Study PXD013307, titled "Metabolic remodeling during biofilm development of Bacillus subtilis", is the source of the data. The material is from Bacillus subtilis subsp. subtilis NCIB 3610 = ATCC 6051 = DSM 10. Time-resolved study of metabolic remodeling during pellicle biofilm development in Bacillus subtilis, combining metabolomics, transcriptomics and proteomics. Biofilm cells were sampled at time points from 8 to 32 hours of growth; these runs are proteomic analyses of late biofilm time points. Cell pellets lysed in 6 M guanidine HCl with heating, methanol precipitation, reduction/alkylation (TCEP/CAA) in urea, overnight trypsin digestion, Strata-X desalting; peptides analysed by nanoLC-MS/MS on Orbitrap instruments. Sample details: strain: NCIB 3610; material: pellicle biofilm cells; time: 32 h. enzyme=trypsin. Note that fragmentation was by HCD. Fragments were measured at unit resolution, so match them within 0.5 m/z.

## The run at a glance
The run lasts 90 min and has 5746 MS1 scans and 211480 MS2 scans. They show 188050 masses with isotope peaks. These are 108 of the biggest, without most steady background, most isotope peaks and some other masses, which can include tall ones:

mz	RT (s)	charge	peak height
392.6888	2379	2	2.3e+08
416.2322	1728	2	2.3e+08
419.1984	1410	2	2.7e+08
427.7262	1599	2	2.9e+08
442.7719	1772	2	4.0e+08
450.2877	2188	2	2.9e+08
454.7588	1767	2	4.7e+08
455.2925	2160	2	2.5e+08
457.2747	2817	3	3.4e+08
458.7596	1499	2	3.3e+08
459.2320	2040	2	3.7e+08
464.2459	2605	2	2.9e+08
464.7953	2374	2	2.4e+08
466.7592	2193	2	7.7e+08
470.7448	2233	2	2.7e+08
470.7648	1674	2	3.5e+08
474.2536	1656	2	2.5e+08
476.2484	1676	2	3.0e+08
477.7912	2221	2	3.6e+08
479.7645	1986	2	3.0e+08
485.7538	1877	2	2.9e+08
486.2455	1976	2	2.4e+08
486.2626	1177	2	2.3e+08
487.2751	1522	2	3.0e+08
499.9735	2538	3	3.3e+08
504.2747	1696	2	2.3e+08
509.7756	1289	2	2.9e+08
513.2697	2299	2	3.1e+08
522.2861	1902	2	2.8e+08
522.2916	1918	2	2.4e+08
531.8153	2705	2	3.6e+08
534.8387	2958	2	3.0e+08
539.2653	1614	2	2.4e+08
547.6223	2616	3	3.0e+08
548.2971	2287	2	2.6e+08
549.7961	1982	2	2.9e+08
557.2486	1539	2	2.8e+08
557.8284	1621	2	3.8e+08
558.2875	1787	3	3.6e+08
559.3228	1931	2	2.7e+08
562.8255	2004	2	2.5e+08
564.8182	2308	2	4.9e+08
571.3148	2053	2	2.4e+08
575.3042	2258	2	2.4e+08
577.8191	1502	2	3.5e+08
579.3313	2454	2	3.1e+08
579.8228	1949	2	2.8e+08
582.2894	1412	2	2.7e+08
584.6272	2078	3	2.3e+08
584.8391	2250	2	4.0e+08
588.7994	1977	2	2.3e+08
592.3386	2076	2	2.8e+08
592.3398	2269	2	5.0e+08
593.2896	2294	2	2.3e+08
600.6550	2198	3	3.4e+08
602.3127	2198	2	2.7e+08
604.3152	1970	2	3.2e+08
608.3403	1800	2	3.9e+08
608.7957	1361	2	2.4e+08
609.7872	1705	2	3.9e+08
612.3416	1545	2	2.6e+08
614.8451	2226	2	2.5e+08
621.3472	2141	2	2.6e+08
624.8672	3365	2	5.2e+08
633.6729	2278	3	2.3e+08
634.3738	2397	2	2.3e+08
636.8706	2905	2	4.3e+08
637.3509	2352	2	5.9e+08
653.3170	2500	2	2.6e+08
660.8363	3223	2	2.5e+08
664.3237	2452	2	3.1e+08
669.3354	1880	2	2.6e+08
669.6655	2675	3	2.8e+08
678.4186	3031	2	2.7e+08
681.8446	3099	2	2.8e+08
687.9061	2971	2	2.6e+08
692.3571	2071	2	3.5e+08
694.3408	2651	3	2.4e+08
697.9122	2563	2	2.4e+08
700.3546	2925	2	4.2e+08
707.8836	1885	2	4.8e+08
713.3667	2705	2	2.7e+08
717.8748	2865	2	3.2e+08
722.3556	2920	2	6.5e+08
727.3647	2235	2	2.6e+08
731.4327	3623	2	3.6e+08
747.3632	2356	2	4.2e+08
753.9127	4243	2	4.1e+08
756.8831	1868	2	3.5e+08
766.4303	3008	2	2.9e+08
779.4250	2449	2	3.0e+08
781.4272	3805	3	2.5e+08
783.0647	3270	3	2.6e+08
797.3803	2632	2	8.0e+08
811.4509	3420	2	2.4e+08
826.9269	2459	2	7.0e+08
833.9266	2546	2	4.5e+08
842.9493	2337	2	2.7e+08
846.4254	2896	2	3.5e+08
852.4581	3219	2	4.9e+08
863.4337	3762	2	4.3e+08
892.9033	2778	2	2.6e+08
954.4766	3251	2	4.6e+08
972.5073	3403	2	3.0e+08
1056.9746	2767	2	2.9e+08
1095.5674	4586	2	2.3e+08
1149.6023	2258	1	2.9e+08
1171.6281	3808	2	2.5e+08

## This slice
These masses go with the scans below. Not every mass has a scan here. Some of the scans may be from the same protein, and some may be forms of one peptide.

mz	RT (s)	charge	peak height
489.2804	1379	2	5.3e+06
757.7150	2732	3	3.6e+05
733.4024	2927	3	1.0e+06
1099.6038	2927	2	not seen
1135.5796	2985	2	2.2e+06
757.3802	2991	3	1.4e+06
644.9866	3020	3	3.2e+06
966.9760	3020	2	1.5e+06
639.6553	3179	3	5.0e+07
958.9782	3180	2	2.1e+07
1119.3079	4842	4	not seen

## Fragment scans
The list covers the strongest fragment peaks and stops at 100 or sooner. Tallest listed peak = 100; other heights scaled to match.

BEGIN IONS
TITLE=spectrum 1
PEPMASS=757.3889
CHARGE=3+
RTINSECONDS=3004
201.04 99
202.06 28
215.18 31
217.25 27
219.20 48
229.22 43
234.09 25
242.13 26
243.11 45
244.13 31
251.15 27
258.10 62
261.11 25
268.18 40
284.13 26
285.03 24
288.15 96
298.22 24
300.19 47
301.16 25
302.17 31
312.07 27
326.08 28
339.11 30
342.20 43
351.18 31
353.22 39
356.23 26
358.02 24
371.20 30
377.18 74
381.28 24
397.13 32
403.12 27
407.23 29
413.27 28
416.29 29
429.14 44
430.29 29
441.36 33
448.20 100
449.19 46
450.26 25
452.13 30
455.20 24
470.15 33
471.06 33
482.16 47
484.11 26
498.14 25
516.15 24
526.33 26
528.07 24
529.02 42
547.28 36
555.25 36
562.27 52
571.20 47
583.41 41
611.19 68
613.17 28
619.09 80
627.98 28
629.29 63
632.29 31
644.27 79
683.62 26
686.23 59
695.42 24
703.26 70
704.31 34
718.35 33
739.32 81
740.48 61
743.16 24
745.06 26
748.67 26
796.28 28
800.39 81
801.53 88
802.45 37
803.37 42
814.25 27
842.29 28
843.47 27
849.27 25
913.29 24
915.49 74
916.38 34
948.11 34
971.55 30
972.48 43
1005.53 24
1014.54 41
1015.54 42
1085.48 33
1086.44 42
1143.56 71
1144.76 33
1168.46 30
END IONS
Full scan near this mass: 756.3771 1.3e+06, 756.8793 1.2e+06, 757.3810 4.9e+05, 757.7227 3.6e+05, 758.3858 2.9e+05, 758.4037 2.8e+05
Best candidate: LASHSC[+57.0215]GTIEAETINGLIDLR
How sure: 0.99
From: Uncharacterized protein YvlB (yvlB, O34628)
What each peak is: y(2) at 288.15 | y(3) at 403.12 | y(4) at 516.15 | b(10)(2+) at 529.02 | y(5) at 629.29 | y(6) at 686.23 | b(8)-H2O at 796.28 | y(7) at 800.39 | b(8) at 814.25 | y(9) at 1014.54 | y(10) at 1143.56

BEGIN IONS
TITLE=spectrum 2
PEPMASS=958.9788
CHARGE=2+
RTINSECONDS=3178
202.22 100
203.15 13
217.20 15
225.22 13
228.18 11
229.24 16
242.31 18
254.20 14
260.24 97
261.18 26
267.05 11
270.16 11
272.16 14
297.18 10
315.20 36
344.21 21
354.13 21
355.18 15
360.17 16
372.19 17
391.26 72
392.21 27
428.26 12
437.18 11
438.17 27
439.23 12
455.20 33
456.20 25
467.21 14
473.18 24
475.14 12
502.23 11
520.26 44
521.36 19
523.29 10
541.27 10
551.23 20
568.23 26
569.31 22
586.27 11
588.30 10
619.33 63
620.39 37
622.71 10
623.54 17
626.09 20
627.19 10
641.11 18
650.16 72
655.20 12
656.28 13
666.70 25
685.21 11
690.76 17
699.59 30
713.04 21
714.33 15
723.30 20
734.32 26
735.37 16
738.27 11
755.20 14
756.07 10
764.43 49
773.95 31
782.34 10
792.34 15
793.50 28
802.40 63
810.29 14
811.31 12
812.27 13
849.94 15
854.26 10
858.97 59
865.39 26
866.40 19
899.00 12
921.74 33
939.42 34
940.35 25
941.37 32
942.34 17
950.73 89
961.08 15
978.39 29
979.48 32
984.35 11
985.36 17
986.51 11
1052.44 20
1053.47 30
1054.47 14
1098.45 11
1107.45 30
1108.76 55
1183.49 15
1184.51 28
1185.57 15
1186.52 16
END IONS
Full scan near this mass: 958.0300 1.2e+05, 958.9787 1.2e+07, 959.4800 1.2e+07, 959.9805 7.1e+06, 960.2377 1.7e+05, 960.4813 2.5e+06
Best candidate: SNLGTLSHELMDVEMLK
How sure: 0.99
From: Uncharacterized protein YvlB (yvlB, O34628)
What each peak is: b(2) at 202.22 | y(2) at 260.24 | b(3)-H2O at 297.18 | b(3) at 315.20 | a(4) at 344.21 | b(4)-H2O at 354.13 | b(4) at 372.19 | y(3) at 391.26 | y(3) iso1 at 392.21 | b(5)-H2O at 455.20 | b(5) at 473.18 | y(4)-H2O at 502.23 | y(4) at 520.26 | y(4) iso1 at 521.36 | b(6)-H2O at 568.23 | b(6) at 586.27 | y(5) at 619.33 | b(7)-H2O at 655.20 | b(7)-NH3 at 656.28 | b(13)(2+) at 699.59 | y(6) at 734.32 | y(6) iso1 at 735.37 | b(8)-H2O at 792.34 | b(8) at 810.29 | y(7) at 865.39 | b(9) at 939.42 | b(9) iso1 at 940.35 | y(8) at 978.39 | b(10) at 1052.44 | y(9) at 1107.45 | b(11) at 1183.49

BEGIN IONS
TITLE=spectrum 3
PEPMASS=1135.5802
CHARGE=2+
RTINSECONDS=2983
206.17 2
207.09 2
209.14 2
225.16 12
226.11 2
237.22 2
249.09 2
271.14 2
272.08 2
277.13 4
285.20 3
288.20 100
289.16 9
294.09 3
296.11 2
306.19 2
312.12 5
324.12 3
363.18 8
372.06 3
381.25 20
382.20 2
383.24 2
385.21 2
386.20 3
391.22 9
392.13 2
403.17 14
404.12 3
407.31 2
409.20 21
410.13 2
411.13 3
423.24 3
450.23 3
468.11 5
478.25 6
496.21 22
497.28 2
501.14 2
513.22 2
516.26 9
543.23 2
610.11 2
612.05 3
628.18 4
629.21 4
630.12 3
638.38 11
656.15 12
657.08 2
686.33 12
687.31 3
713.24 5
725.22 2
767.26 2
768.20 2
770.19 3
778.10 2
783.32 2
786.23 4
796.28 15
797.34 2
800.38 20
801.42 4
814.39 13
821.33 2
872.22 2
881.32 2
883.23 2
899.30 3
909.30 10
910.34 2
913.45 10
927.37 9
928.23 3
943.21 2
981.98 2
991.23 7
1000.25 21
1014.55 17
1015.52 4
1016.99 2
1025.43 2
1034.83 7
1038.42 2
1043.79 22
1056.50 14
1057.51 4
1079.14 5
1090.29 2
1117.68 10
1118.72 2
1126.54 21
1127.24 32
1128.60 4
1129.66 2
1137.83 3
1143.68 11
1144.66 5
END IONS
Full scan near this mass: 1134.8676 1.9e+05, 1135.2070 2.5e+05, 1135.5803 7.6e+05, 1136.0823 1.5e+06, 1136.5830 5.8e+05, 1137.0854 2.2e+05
The same neutral mass as scan 1, at another charge and at about the same time. Shared peaks include scan 1's b(8), y(2), y(3), y(4), y(6), y(7), y(9) and y(10).
Best candidate: LASHSC[+57.0215]GTIEAETINGLIDLR
How sure: 0.99
From: Uncharacterized protein YvlB (yvlB, O34628)
What each peak is: b(3) at 272.08 | y(2) at 288.20 | a(4) at 381.25 | y(3)-H2O at 385.21 | y(3)-NH3 at 386.20 | b(4)-H2O at 391.22 | b(4)-H2O iso1 at 392.13 | y(3) at 403.17 | y(3) iso1 at 404.12 | b(4) at 409.20 | b(4) iso1 at 410.13 | a(5) at 468.11 | b(5)-H2O at 478.25 | b(5) at 496.21 | b(5) iso1 at 497.28 | y(4) at 516.26 | a(6) at 628.18 | b(6) at 656.15 | b(6) iso1 at 657.08 | y(6) at 686.33 | y(6) iso1 at 687.31 | b(7) at 713.24 | a(8) at 786.23 | b(8)-H2O at 796.28 | b(8)-H2O iso1 at 797.34 | y(7) at 800.38 | y(7) iso1 at 801.42 | b(8) at 814.39 | a(9) at 899.30 | b(9)-H2O at 909.30 | b(9)-H2O iso1 at 910.34 | y(8) at 913.45 | b(9) at 927.37 | b(9) iso1 at 928.23 | y(18)(2+) at 1000.25 | y(9) at 1014.55 | y(9) iso1 at 1015.52 | b(10)-H2O at 1038.42 | y(19)(2+) at 1043.79 | b(10) at 1056.50 | b(10) iso1 at 1057.51 | y(10) at 1143.68 | y(10) iso1 at 1144.66

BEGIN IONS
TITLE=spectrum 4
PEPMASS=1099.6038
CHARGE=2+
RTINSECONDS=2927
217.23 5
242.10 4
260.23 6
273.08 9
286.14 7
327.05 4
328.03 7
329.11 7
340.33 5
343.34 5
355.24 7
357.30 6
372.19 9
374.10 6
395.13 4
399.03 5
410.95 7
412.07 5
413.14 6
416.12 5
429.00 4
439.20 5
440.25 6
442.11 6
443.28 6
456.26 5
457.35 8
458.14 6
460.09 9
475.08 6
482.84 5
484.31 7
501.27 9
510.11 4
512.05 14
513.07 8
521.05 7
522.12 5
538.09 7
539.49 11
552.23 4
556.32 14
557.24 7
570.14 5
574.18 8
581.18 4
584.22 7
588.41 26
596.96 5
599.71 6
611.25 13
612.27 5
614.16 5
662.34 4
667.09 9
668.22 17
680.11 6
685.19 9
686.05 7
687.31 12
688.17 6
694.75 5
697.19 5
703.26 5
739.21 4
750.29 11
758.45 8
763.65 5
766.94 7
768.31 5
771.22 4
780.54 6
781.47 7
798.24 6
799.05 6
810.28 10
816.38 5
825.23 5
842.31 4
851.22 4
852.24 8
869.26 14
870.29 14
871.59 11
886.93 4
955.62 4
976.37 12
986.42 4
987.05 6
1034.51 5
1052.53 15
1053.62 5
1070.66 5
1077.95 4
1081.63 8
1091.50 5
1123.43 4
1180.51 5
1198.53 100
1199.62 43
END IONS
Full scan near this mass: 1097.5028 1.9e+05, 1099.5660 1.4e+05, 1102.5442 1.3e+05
Best candidate: TTTGNVELAIPDDLAVKAELK
How sure: 0.99
From: Uncharacterized protein YvlB (yvlB, O34628)
What each peak is: y(2)-H2O at 242.10 | y(2) at 260.23 | b(3)-H2O at 286.14 | y(3)-NH3 at 372.19 | y(4) at 460.09 | b(5) at 475.08 | b(6)-H2O at 556.32 | b(6) at 574.18 | y(5) at 588.41 | b(7)-H2O at 685.19 | y(6) at 687.31 | y(6) iso1 at 688.17 | b(7) at 703.26 | y(7) at 758.45 | b(8)-H2O at 798.24 | b(8) at 816.38 | b(9)-H2O at 869.26 | y(8) at 871.59 | y(9) at 986.42 | y(11)-H2O at 1180.51 | y(11) at 1198.53 | y(11) iso1 at 1199.62

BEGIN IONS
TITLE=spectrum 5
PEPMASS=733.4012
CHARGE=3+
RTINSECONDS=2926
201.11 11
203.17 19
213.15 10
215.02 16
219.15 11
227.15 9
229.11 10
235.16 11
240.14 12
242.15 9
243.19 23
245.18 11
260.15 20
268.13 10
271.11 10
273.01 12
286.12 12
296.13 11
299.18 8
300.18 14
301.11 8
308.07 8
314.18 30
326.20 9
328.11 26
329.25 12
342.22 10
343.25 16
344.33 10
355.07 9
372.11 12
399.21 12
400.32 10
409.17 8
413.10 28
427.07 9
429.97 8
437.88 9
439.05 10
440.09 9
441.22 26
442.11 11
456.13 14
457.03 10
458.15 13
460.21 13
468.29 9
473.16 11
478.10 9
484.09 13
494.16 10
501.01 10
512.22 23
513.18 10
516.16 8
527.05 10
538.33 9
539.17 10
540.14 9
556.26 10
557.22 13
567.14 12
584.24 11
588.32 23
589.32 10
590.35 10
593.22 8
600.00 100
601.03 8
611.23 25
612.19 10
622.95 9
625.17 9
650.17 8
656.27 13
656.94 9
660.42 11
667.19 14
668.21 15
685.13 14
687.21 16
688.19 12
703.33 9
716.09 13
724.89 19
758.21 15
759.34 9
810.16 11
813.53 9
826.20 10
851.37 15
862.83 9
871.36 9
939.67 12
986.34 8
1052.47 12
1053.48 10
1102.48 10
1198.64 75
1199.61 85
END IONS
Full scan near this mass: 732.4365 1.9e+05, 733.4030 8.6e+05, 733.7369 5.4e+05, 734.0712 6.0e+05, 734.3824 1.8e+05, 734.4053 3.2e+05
Same neutral mass as scan 4, in a different charge state and at about the same time. Recurring here: scan 4's b(7), y(2), y(4), y(5), y(6), y(8) and y(11).
Best candidate: TTTGNVELAIPDDLAVKAELK
How sure: 0.99
From: Uncharacterized protein YvlB (yvlB, O34628)
What each peak is: b(2) at 203.17 | y(2) at 260.15 | y(4) at 460.21 | b(10)(2+) at 501.01 | b(6)-H2O at 556.26 | y(5) at 588.32 | y(5) iso1 at 589.32 | y(11)(2+) at 600.00 | y(6) at 687.21 | b(7) at 703.33 | y(8) at 871.36 | y(11) at 1198.64

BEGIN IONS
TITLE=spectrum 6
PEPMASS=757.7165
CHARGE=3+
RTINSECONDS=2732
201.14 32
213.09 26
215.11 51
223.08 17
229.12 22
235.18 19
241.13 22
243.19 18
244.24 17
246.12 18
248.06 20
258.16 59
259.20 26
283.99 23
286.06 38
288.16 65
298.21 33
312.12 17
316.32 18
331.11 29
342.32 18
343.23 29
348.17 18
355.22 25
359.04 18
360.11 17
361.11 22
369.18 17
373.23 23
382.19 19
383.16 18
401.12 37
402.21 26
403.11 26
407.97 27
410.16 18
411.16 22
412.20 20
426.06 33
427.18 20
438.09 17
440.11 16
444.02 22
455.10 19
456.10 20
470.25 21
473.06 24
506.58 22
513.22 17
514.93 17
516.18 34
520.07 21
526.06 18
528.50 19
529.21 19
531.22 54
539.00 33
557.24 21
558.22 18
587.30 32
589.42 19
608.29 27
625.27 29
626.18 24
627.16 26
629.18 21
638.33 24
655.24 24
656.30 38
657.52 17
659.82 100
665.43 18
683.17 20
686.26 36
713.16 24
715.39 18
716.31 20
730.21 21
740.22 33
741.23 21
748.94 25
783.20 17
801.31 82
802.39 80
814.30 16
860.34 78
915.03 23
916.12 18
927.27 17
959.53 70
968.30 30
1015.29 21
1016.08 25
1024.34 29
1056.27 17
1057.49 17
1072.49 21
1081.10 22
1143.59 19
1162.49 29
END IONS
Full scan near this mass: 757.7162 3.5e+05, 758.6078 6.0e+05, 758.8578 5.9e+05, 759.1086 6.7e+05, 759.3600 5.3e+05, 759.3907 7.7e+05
Against scan 3, the neutral mass is about 0.98 Da heavier. The peaks in common include that scan's b(7), b(8), b(9), b(10), y(2), y(3), y(4) and y(6).
Best candidate: LASHSC[+57.0215]GTIEAETIN[+0.9840]GLIDLR
How sure: 0.99
From: Uncharacterized protein YvlB (yvlB, O34628)
What each peak is: y(2) at 288.16 | y(7)(2+) at 401.12 | y(3) at 403.11 | y(4) at 516.18 | y(11)(2+) at 608.29 | y(5) or b(12)(2+) at 629.18 | b(6) at 656.30 | y(6) at 686.26 | b(7) at 713.16 | y(7) at 801.31 | b(8) at 814.30 | b(9) at 927.27 | b(10) at 1056.27

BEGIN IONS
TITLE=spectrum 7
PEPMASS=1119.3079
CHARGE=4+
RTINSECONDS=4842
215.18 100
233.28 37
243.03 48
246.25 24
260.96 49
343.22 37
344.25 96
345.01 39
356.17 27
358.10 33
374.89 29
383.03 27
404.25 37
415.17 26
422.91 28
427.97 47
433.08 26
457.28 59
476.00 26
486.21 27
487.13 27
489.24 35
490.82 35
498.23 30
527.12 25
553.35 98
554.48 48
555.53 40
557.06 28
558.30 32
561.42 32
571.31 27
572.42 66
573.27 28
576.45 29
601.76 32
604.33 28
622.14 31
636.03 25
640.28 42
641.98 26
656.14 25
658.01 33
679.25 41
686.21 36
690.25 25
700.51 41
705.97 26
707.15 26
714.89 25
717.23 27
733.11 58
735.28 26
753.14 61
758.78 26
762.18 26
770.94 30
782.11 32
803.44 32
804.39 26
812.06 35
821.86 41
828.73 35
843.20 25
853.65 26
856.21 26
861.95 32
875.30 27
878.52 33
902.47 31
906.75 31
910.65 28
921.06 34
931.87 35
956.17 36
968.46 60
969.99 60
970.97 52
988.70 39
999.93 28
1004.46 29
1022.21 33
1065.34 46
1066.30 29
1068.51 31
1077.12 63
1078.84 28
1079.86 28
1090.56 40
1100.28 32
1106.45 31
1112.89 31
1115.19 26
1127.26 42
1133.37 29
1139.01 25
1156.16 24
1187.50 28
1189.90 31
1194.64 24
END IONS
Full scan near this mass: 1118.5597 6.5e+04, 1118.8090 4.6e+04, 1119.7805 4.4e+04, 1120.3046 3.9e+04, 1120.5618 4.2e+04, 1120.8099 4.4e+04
Best candidate: no peptide assigned

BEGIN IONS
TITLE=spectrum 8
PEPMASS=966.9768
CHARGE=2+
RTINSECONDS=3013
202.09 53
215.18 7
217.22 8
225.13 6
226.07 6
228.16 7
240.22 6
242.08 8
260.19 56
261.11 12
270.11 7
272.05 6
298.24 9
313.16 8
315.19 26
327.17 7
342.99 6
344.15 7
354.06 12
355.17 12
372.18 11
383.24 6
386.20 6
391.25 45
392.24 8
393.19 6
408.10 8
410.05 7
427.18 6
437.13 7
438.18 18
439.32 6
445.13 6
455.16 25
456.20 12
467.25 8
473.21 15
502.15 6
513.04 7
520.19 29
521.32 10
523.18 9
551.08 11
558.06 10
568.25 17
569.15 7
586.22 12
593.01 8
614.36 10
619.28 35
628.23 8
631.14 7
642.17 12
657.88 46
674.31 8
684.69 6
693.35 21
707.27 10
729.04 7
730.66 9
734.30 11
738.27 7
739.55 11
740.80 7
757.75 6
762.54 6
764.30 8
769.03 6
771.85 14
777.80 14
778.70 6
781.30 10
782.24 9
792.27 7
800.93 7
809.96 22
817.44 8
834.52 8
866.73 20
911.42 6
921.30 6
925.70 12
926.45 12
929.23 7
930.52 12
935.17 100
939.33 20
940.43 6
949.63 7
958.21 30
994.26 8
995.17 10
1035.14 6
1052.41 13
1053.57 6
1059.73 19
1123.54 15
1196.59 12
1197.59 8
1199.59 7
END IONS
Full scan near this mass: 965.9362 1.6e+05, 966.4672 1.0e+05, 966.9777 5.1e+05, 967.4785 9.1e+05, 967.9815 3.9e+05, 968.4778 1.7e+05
Against scan 2, the neutral mass is about 16.00 Da heavier. Recurring here: that scan's b(6), b(9), b(10), y(2), y(3), y(4), y(5) and y(6). Moved by the same mass: scan 2's b(11) to 1199.59, y(8) to 994.26, y(9) to 1123.54.
Best candidate: SNLGTLSHELM[+15.9949]DVEMLK
How sure: 0.99
From: Uncharacterized protein YvlB (yvlB, O34628)
What each peak is: b(2) at 202.09 | y(2)-H2O at 242.08 | y(2) at 260.19 | b(3)-NH3 at 298.24 | b(3) at 315.19 | a(4) at 344.15 | b(4)-H2O at 354.06 | b(4) at 372.18 | y(3) at 391.25 | y(3) iso1 at 392.24 | a(5) at 445.13 | b(5)-H2O at 455.16 | b(5) at 473.21 | y(4)-H2O at 502.15 | y(4) at 520.19 | y(4) iso1 at 521.32 | b(6)-H2O at 568.25 | b(6) at 586.22 | y(5) at 619.28 | b(12)(2+) at 657.88 | y(11)(2+) at 674.31 | y(6) at 734.30 | y(13)(2+) at 781.30 | b(8)-H2O at 792.27 | y(14)(2+) at 809.96 | y(15)(2+) at 866.73 | a(9) at 911.42 | b(9)-H2O at 921.30 | b(9) at 939.33 | b(9) iso1 at 940.43 | p-H2O(2+) at 958.21 | y(8) at 994.26 | b(10) at 1052.41 | b(10) iso1 at 1053.57 | y(9) at 1123.54 | b(11) at 1199.59

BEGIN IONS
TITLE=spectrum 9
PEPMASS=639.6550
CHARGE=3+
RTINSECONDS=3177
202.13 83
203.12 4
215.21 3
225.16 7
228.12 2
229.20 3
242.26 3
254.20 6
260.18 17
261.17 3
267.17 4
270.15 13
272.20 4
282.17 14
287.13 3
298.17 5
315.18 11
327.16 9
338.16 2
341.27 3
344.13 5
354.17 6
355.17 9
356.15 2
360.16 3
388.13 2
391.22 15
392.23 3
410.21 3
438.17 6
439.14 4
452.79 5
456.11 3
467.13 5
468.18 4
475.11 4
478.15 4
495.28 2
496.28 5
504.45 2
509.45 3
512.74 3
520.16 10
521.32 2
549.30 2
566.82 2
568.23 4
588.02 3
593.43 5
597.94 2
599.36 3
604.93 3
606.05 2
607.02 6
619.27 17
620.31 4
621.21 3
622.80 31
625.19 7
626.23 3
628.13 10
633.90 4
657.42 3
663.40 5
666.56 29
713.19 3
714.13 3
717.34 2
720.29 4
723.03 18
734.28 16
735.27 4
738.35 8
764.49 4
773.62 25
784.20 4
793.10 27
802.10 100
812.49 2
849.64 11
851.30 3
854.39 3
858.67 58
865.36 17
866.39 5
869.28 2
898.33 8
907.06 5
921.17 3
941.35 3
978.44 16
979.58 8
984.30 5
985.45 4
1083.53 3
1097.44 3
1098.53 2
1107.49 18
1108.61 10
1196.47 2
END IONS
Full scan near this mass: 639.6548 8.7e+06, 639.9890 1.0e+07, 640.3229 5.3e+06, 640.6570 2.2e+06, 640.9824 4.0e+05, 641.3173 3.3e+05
Same neutral mass as scan 2, in a different charge state and at about the same time. Recurring here: that scan's y(2), y(3), y(4), y(5), y(6), y(7), y(8) and y(9).
Best candidate: SNLGTLSHELMDVEMLK
How sure: 0.99
From: Uncharacterized protein YvlB (yvlB, O34628)
What each peak is: b(2) at 202.13 | y(2) at 260.18 | a(3) at 287.13 | b(3) at 315.18 | b(4)-H2O at 354.17 | b(4)-NH3 at 355.17 | b(4)-NH3 iso1 at 356.15 | y(3) at 391.22 | y(3) iso1 at 392.23 | y(4) at 520.16 | y(4) iso1 at 521.32 | b(6)-H2O at 568.23 | y(5) at 619.27 | y(5) iso1 at 620.31 | y(10)(2+) at 622.80 | y(11)(2+) at 666.56 | y(6)-NH3 at 717.34 | y(12)(2+) at 723.03 | y(6) at 734.28 | y(6) iso1 at 735.27 | y(13)(2+) at 773.62 | y(14)(2+) at 802.10 | y(15)(2+) at 858.67 | y(7) at 865.36 | y(7) iso1 at 866.39 | y(8) at 978.44 | y(8) iso1 at 979.58 | y(9) at 1107.49 | y(9) iso1 at 1108.61

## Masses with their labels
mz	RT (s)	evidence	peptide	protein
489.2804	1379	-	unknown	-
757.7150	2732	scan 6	LASHSC[+57.0215]GTIEAETIN[+0.9840]GLIDLR	yvlB
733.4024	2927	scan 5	TTTGNVELAIPDDLAVKAELK	yvlB
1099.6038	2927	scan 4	TTTGNVELAIPDDLAVKAELK	yvlB
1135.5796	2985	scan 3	LASHSC[+57.0215]GTIEAETINGLIDLR	yvlB
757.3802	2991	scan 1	LASHSC[+57.0215]GTIEAETINGLIDLR	yvlB
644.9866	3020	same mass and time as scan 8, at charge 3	SNLGTLSHELM[+15.9949]DVEMLK	yvlB
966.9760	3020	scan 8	SNLGTLSHELM[+15.9949]DVEMLK	yvlB
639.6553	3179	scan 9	SNLGTLSHELMDVEMLK	yvlB
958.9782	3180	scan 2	SNLGTLSHELMDVEMLK	yvlB
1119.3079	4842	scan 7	unknown	-

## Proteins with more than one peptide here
- Scans 1, 2, 3, 4, 5, 6, 8 and 9: 3 peptides of Uncharacterized protein YvlB (yvlB, O34628). These scans cover residues 237-257 and 288-325 of its 365 residues.